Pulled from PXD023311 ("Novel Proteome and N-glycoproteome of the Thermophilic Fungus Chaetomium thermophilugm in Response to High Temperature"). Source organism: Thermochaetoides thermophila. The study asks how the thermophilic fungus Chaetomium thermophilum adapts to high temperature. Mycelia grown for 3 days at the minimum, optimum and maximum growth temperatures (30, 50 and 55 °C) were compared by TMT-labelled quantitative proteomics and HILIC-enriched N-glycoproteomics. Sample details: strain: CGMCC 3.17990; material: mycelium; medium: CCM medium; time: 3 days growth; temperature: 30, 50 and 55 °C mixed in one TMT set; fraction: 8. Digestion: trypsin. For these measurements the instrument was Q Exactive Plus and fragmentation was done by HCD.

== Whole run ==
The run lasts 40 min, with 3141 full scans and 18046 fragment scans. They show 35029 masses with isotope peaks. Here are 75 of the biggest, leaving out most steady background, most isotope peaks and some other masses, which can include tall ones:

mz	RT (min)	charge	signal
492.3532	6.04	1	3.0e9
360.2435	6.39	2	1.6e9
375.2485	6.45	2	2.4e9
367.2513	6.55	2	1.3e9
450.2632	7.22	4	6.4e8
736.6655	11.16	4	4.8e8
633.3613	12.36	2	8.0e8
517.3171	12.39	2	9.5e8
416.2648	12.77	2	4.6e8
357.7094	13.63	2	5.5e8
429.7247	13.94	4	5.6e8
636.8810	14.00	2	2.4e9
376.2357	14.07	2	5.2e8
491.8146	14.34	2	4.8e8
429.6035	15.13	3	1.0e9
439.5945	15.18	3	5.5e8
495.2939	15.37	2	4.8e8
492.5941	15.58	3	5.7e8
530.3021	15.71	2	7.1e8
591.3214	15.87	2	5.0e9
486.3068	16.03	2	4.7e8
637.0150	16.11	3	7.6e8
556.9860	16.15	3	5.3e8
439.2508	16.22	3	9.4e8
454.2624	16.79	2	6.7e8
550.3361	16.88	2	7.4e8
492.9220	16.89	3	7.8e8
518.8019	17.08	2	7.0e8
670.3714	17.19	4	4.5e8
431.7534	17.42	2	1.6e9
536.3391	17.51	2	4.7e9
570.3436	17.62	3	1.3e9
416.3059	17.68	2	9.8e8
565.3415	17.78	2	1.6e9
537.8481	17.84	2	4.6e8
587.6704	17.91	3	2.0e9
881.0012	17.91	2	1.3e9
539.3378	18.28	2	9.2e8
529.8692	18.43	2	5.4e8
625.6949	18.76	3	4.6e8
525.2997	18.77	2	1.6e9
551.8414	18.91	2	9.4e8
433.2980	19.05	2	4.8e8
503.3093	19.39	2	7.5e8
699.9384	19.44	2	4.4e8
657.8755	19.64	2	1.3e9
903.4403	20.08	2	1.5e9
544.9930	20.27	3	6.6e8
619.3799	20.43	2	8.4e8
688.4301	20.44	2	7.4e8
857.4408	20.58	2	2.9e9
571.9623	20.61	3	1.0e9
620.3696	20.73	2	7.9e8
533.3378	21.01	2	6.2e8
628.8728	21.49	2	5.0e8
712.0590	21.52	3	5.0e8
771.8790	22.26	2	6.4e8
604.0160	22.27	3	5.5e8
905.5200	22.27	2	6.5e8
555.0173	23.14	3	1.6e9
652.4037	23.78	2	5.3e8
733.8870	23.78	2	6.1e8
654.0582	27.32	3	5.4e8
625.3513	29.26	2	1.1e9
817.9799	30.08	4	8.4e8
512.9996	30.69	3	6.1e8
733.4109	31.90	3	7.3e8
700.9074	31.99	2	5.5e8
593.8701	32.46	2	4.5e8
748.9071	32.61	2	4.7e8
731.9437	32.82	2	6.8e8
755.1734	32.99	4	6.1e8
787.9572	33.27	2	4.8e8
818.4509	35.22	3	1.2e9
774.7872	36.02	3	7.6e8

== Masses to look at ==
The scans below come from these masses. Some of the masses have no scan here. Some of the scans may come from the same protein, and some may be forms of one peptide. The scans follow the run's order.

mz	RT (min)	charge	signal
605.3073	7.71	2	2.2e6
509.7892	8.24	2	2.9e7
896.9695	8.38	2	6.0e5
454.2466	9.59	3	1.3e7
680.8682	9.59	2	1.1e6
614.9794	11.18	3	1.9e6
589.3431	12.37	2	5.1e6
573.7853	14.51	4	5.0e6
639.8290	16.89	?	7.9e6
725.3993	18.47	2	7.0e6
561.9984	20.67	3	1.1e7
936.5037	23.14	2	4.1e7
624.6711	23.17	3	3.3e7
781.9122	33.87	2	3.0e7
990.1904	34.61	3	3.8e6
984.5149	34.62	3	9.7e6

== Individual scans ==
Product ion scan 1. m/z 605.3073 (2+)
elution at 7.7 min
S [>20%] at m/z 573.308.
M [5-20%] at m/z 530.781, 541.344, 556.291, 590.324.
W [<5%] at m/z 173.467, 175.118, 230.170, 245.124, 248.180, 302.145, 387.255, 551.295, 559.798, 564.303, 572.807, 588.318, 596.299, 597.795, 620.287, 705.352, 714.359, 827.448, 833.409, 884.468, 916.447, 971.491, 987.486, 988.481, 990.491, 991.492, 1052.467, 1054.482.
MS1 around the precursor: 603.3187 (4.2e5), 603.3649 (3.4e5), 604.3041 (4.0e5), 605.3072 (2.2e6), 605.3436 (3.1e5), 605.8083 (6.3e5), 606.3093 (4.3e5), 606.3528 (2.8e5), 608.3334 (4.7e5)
Fragment assignments: y1+ 175.118, y6+ 590.324, y7+ 705.352, y8+ 833.409, b3+ 620.287, y2-NH3+ 245.124, y3-NH3+ 302.145, b3-CH4SO+ 556.291, b5-CH4SO+ 714.359, b6-CH4SO+ 827.448, b7-CH4SO+ 884.468, b8-CH4SO+ 971.491, precursor-CH4SO++ 573.308, precursor-H2O++ 596.299, whole tag 230.170
Call: (tmt)-M(ox)QDGTIGSR - near certain

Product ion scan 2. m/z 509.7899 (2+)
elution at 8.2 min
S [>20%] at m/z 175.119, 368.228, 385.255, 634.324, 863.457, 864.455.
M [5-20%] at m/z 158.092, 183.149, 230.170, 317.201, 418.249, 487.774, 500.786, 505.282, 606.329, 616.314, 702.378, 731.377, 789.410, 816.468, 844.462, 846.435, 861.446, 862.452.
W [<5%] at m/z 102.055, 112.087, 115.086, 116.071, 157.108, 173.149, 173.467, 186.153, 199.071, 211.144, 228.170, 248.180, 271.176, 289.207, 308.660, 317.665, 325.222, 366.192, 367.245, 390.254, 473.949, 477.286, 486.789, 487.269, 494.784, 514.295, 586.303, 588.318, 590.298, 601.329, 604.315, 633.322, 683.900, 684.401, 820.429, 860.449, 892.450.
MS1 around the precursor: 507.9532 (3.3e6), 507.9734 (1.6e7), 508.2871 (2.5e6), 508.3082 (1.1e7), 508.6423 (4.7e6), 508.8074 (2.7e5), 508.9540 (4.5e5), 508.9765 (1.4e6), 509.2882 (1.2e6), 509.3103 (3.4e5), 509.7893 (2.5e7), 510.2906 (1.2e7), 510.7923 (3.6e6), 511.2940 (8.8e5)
Fragment assignments: y1+ 175.119, y3+ 385.255, y4+ 514.295, y5+ 601.329, y6+ 702.378, b1+ 317.201, b2+ 418.249, b3+ 505.282, b4+ 634.324, b5+ 731.377, b6+ 844.462, y1-H2O+ 157.108, y1-NH3+ 158.092, y2-NH3+ 271.176, y3-H2O+ 367.245, y3-NH3+ 368.228, b3-H2O+ 487.269, b4-H2O+ 616.314, a1+ 289.207, a2+ 390.254, a3+ 477.286, a4+ 606.329, a6+ 816.468, precursor-H2O++ 500.786, internal PI-CO 183.149, internal PI 211.144, imm E 102.055, imm R-NH3 112.087, whole tag 230.170
Call: (tmt)-STSEPIR - near certain

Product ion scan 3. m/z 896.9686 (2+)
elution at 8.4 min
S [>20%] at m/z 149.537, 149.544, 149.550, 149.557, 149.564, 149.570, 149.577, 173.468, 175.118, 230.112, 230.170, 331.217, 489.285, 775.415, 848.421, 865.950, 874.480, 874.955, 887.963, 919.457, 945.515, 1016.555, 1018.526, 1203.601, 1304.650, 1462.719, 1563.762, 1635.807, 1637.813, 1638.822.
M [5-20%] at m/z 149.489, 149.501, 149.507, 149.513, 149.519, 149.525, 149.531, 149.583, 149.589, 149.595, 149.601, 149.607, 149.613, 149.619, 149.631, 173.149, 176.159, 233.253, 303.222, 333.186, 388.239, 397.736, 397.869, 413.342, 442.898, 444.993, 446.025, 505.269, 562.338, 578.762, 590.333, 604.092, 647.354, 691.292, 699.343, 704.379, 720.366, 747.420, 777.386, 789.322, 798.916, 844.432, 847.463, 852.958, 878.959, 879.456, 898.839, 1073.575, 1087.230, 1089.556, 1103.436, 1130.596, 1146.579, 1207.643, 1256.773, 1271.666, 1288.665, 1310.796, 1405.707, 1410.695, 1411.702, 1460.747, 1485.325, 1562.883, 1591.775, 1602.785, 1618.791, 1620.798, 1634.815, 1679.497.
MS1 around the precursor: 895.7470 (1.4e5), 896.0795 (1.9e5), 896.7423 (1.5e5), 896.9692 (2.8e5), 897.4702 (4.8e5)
Fragment assignments: y1+ 175.118, y3+ 333.186, y5+ 505.269, y8+ 720.366, y9+ 777.386, y10+ 848.421, y11+ 919.457, y12+ 1018.526, y13+ 1089.556, y14+ 1146.579, y15+ 1203.601, y16+ 1304.650, y17+ 1405.707, y18+ 1462.719, b1+ 331.217, b2+ 388.239, b3+ 489.285, b4+ 590.333, b5+ 647.354, b6+ 704.379, b7+ 775.415, b8+ 874.480, b9+ 945.515, b10+ 1016.555, b11+ 1073.575, b12+ 1130.596, b14+ 1288.665, b16+ 1460.747, a1+ 303.222, a4+ 562.338, a7+ 747.420, precursor-H2O++ 887.963, internal GTA 230.112, whole tag 230.170
Call: (tmt)-TGTTGGAVAAGGTGTAGTR - near certain

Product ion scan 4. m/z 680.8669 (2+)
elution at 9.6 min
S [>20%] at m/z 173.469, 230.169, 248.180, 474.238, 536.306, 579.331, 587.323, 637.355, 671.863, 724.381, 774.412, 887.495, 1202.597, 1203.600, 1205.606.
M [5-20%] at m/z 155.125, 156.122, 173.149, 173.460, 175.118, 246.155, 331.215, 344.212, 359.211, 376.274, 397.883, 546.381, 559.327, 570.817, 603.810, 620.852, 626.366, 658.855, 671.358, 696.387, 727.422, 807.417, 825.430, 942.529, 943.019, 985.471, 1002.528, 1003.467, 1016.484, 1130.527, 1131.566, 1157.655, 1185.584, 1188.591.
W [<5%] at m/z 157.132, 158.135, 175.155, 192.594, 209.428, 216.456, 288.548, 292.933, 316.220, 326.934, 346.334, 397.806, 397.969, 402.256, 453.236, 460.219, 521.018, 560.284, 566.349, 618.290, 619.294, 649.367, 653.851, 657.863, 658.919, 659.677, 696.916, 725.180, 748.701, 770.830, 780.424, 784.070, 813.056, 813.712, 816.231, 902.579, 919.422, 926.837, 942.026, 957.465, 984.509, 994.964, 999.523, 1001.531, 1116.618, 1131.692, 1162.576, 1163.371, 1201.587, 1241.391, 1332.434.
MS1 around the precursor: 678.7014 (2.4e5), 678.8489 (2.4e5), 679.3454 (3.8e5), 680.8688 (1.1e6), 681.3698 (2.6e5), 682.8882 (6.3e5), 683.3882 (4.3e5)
Fragment assignments: y1+ 376.274, y2+ 536.306, y3+ 637.355, y4+ 774.412, y5+ 887.495, y6+ 1002.528, b1+ 359.211, b2+ 474.238, b3+ 587.323, b4+ 724.381, b5+ 825.430, y6-H2O+ 984.509, b5-H2O+ 807.417, a1+ 331.215, a3+ 559.327, a4+ 696.387, precursor-H2O++ 671.863, whole tag 230.169
Call: (tmt)-EDLHTC(cam)K(tmt) - near certain

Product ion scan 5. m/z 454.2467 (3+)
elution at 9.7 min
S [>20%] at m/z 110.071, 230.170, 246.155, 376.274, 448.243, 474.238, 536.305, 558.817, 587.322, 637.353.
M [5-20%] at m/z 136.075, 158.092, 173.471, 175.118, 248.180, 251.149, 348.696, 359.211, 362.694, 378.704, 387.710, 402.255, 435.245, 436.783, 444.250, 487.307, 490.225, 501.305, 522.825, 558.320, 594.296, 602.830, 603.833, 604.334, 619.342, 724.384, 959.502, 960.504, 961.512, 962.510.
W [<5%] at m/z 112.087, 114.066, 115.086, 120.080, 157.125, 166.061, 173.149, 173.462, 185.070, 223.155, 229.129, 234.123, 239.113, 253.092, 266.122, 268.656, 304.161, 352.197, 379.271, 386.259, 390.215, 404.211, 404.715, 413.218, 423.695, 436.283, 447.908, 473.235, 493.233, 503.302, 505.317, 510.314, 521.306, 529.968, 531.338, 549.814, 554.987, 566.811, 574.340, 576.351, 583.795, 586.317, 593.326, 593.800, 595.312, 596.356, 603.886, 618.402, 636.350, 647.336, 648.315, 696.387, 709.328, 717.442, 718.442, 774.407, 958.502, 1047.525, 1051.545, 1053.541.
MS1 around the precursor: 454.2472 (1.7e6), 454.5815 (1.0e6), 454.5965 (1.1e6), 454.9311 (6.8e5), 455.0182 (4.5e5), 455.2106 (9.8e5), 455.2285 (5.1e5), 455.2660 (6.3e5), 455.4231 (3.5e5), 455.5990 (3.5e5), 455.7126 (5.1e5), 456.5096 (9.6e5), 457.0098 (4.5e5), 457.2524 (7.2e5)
Same neutral mass as scan 4, in a different charge state and at about the same time. The peaks in common include that scan's b1+, b2+, b3+, b4+, y1+, y2+, y3+ and y4+.
Fragment assignments: y1+ 376.274, y2+ 536.305, y2++ 268.656, y3+ 637.353, y4+ 774.407, y4++ 387.710, y5++ 444.250, b1+ 359.211, b2+ 474.238, b3+ 587.322, b4+ 724.384, b4++ 362.694, b5++ 413.218, b6++ 493.233, y3-H2O+ 619.342, y4-H2O++ 378.704, y5-H2O++ 435.245, b5-H2O++ 404.211, a4+ 696.387, precursor-H2O+++ 448.243, internal LH-CO 223.155, internal HT 239.113, internal LH 251.149, internal LHT 352.197, imm H 110.071, whole tag 230.170, b5-H2O++ isotope 404.715
Call: (tmt)-EDLHTC(cam)K(tmt) - near certain

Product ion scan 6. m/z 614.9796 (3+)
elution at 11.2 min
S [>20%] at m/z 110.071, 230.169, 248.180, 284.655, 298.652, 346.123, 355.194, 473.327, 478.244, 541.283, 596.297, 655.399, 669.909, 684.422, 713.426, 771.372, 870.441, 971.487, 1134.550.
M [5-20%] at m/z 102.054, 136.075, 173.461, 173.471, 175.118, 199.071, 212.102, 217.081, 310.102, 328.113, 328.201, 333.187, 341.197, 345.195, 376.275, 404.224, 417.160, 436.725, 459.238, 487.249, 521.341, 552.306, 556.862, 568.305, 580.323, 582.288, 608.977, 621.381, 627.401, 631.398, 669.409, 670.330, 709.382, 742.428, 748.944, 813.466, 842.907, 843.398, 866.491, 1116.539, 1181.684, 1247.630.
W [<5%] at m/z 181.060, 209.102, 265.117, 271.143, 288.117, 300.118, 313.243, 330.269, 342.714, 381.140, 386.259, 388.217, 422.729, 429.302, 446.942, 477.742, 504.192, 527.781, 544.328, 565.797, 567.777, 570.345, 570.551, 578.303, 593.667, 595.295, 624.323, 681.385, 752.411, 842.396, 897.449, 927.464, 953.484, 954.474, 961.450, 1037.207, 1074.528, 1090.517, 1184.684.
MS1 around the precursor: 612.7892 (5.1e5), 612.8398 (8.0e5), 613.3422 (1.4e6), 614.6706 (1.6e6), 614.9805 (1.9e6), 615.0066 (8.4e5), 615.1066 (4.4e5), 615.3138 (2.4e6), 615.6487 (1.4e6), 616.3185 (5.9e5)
Fragment assignments: y1+ 175.118, y3+ 333.187, y4+ 404.224, y5+ 541.283, y5++ 271.143, y6+ 670.330, y7+ 771.372, y8+ 870.441, y9+ 971.487, y10+ 1134.550, y10++ 567.777, y11+ 1247.630, y11++ 624.323, b1+ 345.195, b3+ 459.238, b4+ 596.297, b4++ 298.652, b5+ 709.382, b5++ 355.194, b6++ 436.725, b7++ 487.249, y9-H2O+ 953.484, y10-H2O+ 1116.539, b7-H2O++ 478.244, b8-H2O++ 527.781, b9-H2O++ 578.303, a4+ 568.305, a5+ 681.385, precursor-H2O+++ 608.977, internal HA 209.102, internal YT 265.117, imm E 102.054, imm H 110.071, imm Y 136.075, whole tag 230.169
Call: (tmt)-N(deam)GGHIYTVTEHAGTR - near certain

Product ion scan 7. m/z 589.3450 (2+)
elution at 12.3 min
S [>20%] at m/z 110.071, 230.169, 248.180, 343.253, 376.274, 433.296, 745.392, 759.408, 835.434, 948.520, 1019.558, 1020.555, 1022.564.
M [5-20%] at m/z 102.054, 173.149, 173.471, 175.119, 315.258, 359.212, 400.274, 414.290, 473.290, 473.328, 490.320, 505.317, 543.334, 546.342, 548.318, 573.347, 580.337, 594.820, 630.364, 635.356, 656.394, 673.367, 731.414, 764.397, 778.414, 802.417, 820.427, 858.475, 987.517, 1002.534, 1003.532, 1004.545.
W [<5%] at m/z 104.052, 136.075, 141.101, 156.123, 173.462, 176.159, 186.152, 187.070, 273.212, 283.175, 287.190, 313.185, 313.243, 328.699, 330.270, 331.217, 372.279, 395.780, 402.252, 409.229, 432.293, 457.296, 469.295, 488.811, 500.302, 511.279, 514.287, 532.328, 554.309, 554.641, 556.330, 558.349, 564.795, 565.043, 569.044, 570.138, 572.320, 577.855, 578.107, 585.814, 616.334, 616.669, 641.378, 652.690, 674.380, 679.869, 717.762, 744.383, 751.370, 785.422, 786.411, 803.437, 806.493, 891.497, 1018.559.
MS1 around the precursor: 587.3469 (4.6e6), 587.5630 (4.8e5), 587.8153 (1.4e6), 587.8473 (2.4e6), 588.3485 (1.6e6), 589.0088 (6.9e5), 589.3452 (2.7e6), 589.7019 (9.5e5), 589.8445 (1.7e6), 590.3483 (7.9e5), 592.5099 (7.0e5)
Fragment assignments: y1+ 376.274, y2+ 433.296, y3+ 548.318, y4+ 635.356, y5+ 764.397, y6+ 835.434, b1+ 343.253, b2+ 414.290, b3+ 543.334, b4+ 630.364, b5+ 745.392, b6+ 802.417, a1+ 315.258, precursor-H2O++ 580.337, imm E 102.054, whole tag 230.169
Call: (tmt)-LAESDGK(tmt) - near certain

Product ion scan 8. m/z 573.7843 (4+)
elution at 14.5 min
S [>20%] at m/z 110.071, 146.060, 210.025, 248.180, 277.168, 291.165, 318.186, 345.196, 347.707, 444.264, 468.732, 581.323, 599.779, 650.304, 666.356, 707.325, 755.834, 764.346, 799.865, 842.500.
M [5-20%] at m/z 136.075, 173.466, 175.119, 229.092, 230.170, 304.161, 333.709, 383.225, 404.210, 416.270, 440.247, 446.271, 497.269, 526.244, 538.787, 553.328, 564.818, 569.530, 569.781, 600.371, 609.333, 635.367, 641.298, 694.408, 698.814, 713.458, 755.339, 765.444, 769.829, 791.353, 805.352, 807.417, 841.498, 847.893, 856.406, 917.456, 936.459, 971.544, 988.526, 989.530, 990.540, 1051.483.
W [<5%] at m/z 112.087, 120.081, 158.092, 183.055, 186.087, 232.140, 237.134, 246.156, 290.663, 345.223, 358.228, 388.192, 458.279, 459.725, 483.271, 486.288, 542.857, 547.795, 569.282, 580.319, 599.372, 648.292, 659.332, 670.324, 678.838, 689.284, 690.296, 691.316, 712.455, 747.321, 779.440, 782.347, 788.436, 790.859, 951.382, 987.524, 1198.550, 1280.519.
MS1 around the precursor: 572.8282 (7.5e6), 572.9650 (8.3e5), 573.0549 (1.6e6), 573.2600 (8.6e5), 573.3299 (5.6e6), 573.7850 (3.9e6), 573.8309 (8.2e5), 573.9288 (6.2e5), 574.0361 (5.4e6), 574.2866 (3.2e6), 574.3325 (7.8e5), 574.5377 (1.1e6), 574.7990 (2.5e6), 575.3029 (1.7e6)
Fragment assignments: -
Call: no reliable match

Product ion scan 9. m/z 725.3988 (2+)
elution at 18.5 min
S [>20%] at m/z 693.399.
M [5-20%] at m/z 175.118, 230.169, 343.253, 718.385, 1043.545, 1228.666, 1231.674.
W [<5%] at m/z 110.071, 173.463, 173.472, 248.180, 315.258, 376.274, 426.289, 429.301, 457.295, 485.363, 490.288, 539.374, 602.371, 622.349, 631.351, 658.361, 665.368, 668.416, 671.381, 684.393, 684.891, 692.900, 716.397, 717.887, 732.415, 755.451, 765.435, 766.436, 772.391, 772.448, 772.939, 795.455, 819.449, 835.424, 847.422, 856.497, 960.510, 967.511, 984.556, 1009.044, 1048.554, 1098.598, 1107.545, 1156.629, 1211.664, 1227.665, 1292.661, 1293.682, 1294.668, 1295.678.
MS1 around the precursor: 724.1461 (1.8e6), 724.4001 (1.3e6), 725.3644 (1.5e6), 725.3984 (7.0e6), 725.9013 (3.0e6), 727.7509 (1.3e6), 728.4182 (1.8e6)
Fragment assignments: y1+ 175.118, y5+ 631.351, y6+ 718.385, y7+ 847.422, y8+ 960.510, y9+ 1107.545, b1+ 343.253, b2+ 490.288, b4+ 732.415, b5+ 819.449, b7+ 1048.554, y9-CH4SO+ 1043.545, b2-CH4SO+ 426.289, b3-CH4SO+ 539.374, b4-CH4SO+ 668.416, b5-CH4SO+ 755.451, b6-CH4SO+ 856.497, b7-CH4SO+ 984.556, b8-CH4SO+ 1098.598, a1+ 315.258, precursor-CH4SO++ 693.399, precursor-H2O++ 716.397, whole tag 230.169
Call: (tmt)-LM(ox)IESTQNLR - very likely

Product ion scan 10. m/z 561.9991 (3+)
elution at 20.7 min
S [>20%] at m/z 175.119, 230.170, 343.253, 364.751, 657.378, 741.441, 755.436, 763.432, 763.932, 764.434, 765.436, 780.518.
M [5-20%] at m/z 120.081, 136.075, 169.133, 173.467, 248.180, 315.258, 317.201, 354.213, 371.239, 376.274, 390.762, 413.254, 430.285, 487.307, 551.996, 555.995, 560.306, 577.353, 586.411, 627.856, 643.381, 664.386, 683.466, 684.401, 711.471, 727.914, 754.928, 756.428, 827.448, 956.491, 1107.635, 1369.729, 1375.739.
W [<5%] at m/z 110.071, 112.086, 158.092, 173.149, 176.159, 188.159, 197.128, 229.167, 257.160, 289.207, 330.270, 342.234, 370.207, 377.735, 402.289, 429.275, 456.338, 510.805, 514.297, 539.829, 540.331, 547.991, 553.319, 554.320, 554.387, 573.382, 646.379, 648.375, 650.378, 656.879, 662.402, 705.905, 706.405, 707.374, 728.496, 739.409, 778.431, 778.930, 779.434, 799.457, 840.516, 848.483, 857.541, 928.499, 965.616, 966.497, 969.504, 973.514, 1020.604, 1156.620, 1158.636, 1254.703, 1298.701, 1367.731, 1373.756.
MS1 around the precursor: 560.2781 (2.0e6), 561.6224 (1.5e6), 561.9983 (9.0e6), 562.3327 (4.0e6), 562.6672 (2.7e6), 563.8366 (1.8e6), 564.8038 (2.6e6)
Fragment assignments: y1+ 175.119, y3+ 371.239, y4+ 728.496, y4++ 364.751, y5+ 857.541, y5++ 429.275, y6+ 1020.604, y6++ 510.805, y7+ 1107.635, y7++ 554.320, y8+ 1254.703, y8++ 627.856, y9++ 684.401, b1+ 317.201, b2+ 430.285, b3+ 577.353, b4+ 664.386, b5+ 827.448, b6+ 956.491, b7++ 657.378, b8++ 705.905, b9++ 755.436, y1-NH3+ 158.092, y2-NH3+ 257.160, y3-NH3+ 354.213, y4-NH3+ 711.471, y5-NH3+ 840.516, b4-H2O+ 646.379, b7-H2O++ 648.375, a1+ 289.207, a2+ 402.289, a5+ 799.457, a6+ 928.499, precursor-H2O+++ 555.995, internal K(tmt)PV 554.387, imm R-NH3 112.086, imm F 120.081, imm Y 136.075, whole tag 230.170, b8++ isotope 706.405
Call: (tmt)-SIFSYEK(tmt)PVR - near certain

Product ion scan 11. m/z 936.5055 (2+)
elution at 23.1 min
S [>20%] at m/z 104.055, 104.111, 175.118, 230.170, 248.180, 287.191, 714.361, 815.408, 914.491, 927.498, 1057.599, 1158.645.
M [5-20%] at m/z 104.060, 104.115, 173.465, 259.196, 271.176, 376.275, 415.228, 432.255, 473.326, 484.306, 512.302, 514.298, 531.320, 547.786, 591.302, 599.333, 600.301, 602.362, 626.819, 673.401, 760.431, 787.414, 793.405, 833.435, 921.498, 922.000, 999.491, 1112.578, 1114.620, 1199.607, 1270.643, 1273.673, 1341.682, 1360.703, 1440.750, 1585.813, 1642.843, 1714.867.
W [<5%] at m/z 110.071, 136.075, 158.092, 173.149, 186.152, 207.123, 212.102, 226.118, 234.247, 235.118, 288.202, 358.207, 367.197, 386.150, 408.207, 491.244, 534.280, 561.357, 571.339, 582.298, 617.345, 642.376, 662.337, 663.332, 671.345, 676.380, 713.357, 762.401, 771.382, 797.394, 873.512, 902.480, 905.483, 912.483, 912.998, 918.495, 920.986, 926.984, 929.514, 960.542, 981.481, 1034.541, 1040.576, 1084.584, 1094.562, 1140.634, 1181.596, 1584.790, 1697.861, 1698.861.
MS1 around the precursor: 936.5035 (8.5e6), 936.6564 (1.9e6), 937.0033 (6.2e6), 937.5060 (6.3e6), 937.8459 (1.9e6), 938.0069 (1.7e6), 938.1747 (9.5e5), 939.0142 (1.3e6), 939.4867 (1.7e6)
Fragment assignments: y1+ 175.118, y2+ 288.202, y4+ 432.255, y5+ 531.320, y6+ 602.362, y7+ 673.401, y8+ 760.431, y9+ 873.512, y10+ 960.542, y11+ 1057.599, y12+ 1158.645, y13+ 1273.673, y14+ 1360.703, y16+ 1585.813, y16++ 793.405, b1+ 287.191, b3+ 512.302, b4+ 599.333, b5+ 714.361, b6+ 815.408, b8+ 999.491, b9+ 1112.578, b10+ 1199.607, b11+ 1270.643, b12+ 1341.682, b13+ 1440.750, b15+ 1584.790, y1-NH3+ 158.092, y2-NH3+ 271.176, y3-NH3+ 358.207, y4-NH3+ 415.228, y5-NH3+ 514.298, y11-NH3+ 1040.576, y12-H2O+ 1140.634, b6-H2O+ 797.394, b8-H2O+ 981.481, b9-H2O+ 1094.562, b10-H2O+ 1181.596, a1+ 259.196, a3+ 484.306, a4+ 571.339, a6+ 787.414, a9+ 1084.584, precursor-H2O++ 927.498, internal PQ 226.118, whole tag 230.170
Call: (tmt)-GPQSDTPSISAAVGSLR - near certain

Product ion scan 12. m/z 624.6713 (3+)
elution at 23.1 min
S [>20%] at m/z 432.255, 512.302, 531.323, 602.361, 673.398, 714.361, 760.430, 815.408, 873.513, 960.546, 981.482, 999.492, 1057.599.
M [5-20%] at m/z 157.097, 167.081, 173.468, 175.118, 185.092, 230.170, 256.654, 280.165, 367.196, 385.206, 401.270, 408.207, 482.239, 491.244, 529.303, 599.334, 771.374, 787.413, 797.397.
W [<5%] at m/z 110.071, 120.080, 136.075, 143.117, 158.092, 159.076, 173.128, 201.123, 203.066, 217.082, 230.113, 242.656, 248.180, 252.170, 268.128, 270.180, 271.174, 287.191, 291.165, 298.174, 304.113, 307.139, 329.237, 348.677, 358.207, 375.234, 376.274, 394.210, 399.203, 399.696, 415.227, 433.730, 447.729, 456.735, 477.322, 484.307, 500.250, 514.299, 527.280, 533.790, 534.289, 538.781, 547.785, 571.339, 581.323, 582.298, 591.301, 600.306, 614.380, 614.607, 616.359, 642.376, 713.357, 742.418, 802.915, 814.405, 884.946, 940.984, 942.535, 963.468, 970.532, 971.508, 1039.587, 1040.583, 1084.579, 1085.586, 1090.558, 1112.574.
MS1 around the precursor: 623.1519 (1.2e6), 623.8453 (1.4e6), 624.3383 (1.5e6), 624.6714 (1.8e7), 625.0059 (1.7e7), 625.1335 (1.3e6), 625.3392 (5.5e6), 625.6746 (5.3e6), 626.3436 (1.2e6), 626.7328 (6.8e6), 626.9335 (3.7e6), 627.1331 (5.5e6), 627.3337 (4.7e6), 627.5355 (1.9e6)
Same neutral mass as scan 11, in a different charge state and at about the same time. Shared peaks include that scan's y4+, y5+, y6+, y7+, y8+, y9+, y10+ and y11+.
Fragment assignments: y1+ 175.118, y3+ 375.234, y4+ 432.255, y5+ 531.323, y6+ 602.361, y7+ 673.398, y8+ 760.430, y9+ 873.513, y10+ 960.546, y11+ 1057.599, y11++ 529.303, b1+ 287.191, b3+ 512.302, b4+ 599.334, b5+ 714.361, b6+ 815.408, b8+ 999.492, b9+ 1112.574, y1-NH3+ 158.092, y2-NH3+ 271.174, y3-NH3+ 358.207, y4-NH3+ 415.227, y5-NH3+ 514.299, y8-H2O+ 742.418, y10-H2O+ 942.535, y11-H2O+ 1039.587, b4-H2O+ 581.323, b6-H2O+ 797.397, b8-H2O+ 981.482, a3+ 484.307, a4+ 571.339, a6+ 787.413, a9+ 1084.579, internal VG 157.097, internal SA 159.076, internal PS-H2O 167.081, internal SI-CO 173.128, internal PS 185.092, internal SI 201.123, internal SD 203.066, internal DT 217.082, internal SAA 230.113, internal PSI-H2O 280.165, internal PSI 298.174, internal SDT 304.113, internal PSIS 385.206, internal PSISAA 527.280, whole tag 230.170, y11-H2O+ isotope 1040.583, a9+ isotope 1085.586
Call: (tmt)-GPQSDTPSISAAVGSLR - near certain

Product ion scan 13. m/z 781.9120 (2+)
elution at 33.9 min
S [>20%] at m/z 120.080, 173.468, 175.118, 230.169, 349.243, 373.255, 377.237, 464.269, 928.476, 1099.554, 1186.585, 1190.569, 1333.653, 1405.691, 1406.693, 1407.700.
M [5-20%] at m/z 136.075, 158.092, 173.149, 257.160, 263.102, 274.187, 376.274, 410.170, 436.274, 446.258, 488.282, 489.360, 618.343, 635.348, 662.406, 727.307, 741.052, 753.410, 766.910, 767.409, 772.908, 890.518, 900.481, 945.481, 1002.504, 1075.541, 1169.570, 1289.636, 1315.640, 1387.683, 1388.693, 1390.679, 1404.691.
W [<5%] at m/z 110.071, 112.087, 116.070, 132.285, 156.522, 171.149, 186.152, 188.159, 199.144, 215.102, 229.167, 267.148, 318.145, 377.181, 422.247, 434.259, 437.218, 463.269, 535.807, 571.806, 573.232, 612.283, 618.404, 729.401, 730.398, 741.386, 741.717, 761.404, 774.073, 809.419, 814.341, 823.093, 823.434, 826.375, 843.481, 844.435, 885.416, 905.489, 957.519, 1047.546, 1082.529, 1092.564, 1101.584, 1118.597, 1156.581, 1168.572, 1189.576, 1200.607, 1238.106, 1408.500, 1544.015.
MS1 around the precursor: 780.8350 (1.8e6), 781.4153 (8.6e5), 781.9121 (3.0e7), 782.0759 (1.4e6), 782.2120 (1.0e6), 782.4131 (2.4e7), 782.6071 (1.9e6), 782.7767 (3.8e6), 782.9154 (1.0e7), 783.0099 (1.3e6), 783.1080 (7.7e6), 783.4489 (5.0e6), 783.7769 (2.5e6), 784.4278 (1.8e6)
Fragment assignments: y1+ 175.118, y2+ 274.187, y3+ 373.255, y4+ 488.282, y5+ 635.348, y7+ 945.481, y8+ 1002.504, y9+ 1099.554, y10+ 1186.585, b1+ 377.237, b2+ 464.269, b4+ 618.343, b6+ 928.476, b7+ 1075.541, b8+ 1190.569, b9+ 1289.636, b10+ 1388.693, y1-NH3+ 158.092, y2-NH3+ 257.160, y9-NH3+ 1082.529, y10-H2O+ 1168.572, b2-H2O+ 446.258, a1+ 349.243, a2+ 436.274, a6+ 900.481, a7+ 1047.546, precursor-H2O++ 772.908, internal VV-CO 171.149, internal VV 199.144, internal DV 215.102, internal FD 263.102, internal PGY 318.145, internal FFD 410.170, internal YFFD 573.232, internal PGYFF 612.283, internal PGYFFD 727.307, imm R-NH3 112.087, imm F 120.080, imm Y 136.075, whole tag 230.169
Call: (tmt)-FSPGYFFDVVR - near certain

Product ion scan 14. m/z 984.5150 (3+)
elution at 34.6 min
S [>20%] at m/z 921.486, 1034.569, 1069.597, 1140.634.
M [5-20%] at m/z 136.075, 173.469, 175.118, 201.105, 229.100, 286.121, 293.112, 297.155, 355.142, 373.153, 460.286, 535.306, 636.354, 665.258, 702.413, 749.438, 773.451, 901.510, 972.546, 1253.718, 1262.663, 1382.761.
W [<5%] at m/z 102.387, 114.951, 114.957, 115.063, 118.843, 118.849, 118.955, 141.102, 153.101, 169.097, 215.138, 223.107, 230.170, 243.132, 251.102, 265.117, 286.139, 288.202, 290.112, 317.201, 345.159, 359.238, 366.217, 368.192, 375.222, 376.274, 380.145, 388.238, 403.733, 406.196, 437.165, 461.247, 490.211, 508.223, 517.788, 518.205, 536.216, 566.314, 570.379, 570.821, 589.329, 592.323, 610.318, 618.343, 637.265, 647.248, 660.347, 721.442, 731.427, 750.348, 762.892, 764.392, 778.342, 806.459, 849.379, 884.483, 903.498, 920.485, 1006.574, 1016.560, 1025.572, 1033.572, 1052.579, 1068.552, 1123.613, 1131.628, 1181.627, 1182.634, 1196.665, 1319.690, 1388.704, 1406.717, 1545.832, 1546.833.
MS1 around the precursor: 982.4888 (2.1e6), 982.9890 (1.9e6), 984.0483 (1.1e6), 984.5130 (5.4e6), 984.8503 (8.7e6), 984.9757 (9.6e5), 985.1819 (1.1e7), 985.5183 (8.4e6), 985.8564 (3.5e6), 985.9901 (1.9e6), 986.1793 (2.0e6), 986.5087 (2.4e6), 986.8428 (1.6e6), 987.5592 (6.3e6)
Fragment assignments: y1+ 175.118, y2+ 288.202, y3+ 359.238, y4+ 460.286, y5+ 589.329, y6+ 702.413, y7+ 773.451, y8+ 901.510, y9+ 972.546, y10+ 1069.597, y11+ 1140.634, y11++ 570.821, y12+ 1253.718, y13+ 1382.761, y14+ 1545.832, b1+ 317.201, b2+ 388.238, b3+ 535.306, b4+ 636.354, b5+ 749.438, b6+ 806.459, b7+ 921.486, b8+ 1034.569, b9+ 1131.628, b10+ 1262.663, b11+ 1319.690, b12+ 1406.717, y8-NH3+ 884.483, y10-NH3+ 1052.579, y11-NH3+ 1123.613, b4-H2O+ 618.343, b5-H2O+ 731.427, b8-H2O+ 1016.560, b12-H2O+ 1388.704, a5+ 721.442, a8+ 1006.574, internal AP-CO 141.102, internal AP 169.097, internal PM-CO 201.105, internal TI 215.138, internal SY-CO 223.107, internal PM 229.100, internal EI 243.132, internal SY 251.102, internal YE-CO 265.117, internal PMG 286.121, internal IGD 286.139, internal YE 293.112, internal PAQ 297.155, internal APAQ 368.192, internal PMGS 373.153, internal SYE 380.145, internal YEI 406.196, internal GSYE 437.165, internal PMGSY 536.216, internal PAQALE 610.318, internal PMGSYE 665.258, imm Y 136.075, whole tag 230.170, y14+ isotope 1546.833
Call: (tmt)-SAFTIGDLPMGSYEIAPAQALETAIR - near certain

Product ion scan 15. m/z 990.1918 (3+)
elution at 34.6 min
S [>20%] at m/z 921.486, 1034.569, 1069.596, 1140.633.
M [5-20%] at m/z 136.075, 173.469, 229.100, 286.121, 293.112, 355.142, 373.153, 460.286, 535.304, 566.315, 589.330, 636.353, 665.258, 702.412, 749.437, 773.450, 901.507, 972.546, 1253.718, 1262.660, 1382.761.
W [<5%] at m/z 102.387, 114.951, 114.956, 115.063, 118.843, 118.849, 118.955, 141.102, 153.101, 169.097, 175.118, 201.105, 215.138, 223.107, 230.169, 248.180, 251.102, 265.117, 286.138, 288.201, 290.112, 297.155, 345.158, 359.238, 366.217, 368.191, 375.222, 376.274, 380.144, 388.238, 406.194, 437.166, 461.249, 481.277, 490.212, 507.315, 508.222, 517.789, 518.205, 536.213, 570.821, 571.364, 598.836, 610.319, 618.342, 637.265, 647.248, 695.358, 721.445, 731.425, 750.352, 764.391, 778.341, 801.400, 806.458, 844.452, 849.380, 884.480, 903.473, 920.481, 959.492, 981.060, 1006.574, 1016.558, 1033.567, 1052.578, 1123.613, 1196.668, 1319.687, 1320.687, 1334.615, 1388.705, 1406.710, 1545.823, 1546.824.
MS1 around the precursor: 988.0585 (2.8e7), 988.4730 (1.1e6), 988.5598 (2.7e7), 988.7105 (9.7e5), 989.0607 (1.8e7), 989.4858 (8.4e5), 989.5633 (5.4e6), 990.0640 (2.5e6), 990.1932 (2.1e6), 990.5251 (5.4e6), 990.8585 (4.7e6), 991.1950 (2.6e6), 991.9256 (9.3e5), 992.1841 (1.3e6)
Fragment assignments: y1+ 175.118, y2+ 288.201, y3+ 359.238, y4+ 460.286, y5+ 589.330, y6+ 702.412, y7+ 773.450, y8+ 901.507, y9+ 972.546, y10+ 1069.596, y11+ 1140.633, y11++ 570.821, y12+ 1253.718, y13+ 1382.761, y14+ 1545.823, b2+ 388.238, b3+ 535.304, b4+ 636.353, b5+ 749.437, b6+ 806.458, b7+ 921.486, b8+ 1034.569, y8-NH3+ 884.480, y10-NH3+ 1052.578, y11-NH3+ 1123.613, b4-H2O+ 618.342, b5-H2O+ 731.425, b7-H2O+ 903.473, b8-H2O+ 1016.558, a3+ 507.315, a5+ 721.445, a8+ 1006.574, internal AP-CO 141.102, internal AP 169.097, internal TI 215.138, internal SY-CO 223.107, internal SY 251.102, internal YE-CO 265.117, internal IGD 286.138, internal YE 293.112, internal PAQ 297.155, internal APAQ 368.191, internal SYE 380.144, internal YEI 406.194, internal GSYE 437.166, internal PAQAL 481.277, internal PAQALE 610.319, imm Y 136.075, whole tag 230.169, y14+ isotope 1546.824
Call: (tmt)-SAFTIGDLPM(ox)GSYEIAPAQALETAIR via the M+1 peak - very likely

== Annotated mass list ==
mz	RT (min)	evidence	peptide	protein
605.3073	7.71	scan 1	(tmt)-M(ox)QDGTIGSR	Autophagy-related protein 29 (G0S157)
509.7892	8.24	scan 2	(tmt)-STSEPIR	Secreted protein (G0SFS7)
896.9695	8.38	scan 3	(tmt)-TGTTGGAVAAGGTGTAGTR	Autophagy-related protein 29 (G0S157)
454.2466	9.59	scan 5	(tmt)-EDLHTC(cam)K(tmt)	Amidohydrolase-related domain-containing protein (G0S318)
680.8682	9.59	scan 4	(tmt)-EDLHTC(cam)K(tmt)	Amidohydrolase-related domain-containing protein (G0S318)
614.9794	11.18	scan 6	(tmt)-N(deam)GGHIYTVTEHAGTR	Secreted protein (G0SFS7)
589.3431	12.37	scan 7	(tmt)-LAESDGK(tmt)	NUP170
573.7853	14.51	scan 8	unknown	-
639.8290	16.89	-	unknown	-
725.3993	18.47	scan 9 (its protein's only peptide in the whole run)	(tmt)-LM(ox)IESTQNLR	Squalene synthase (G0SAU6) (rests on one peptide)
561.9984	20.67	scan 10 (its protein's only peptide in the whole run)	(tmt)-SIFSYEK(tmt)PVR	Steroid 5-alpha reductase C-terminal domain-containing protein (G0S5Y2) (rests on one peptide)
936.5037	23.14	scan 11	(tmt)-GPQSDTPSISAAVGSLR	Amidohydrolase-related domain-containing protein (G0S318)
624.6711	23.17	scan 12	(tmt)-GPQSDTPSISAAVGSLR	Amidohydrolase-related domain-containing protein (G0S318)
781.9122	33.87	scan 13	(tmt)-FSPGYFFDVVR	NUP170
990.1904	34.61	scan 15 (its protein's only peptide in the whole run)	(tmt)-SAFTIGDLPM(ox)GSYEIAPAQALETAIR via the M+1 peak	3-methyl-2-oxobutanoate hydroxymethyltransferase (G0SA12) (rests on one peptide)
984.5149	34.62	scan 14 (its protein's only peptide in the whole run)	(tmt)-SAFTIGDLPMGSYEIAPAQALETAIR	3-methyl-2-oxobutanoate hydroxymethyltransferase (G0SA12) (rests on one peptide)

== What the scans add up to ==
- Scans 1 and 3: 2 peptides of Autophagy-related protein 29 (CTHT_0012420, G0S157, Chaetomium thermophilum). These scans cover residues 423-441 and 510-518 of its 539 residues.
- Scans 2 and 6: 2 peptides of Secreted protein (CTHT_0071970, G0SFS7, Chaetomium thermophilum). These scans cover residues 254-260 and 346-360 of its 373 residues.
- Scans 4, 5, 11 and 12: 2 peptides of Amidohydrolase-related domain-containing protein (CTHT_0019320, G0S318, Chaetomium thermophilum). These scans cover residues 86-92 and 753-769 of its 984 residues.
- Scans 7 and 13: 2 peptides of Nucleoporin NUP170 (NUP170, G0S7B6, Chaetomium thermophilum). These scans cover residues 471-481 and 654-660 of its 1416 residues.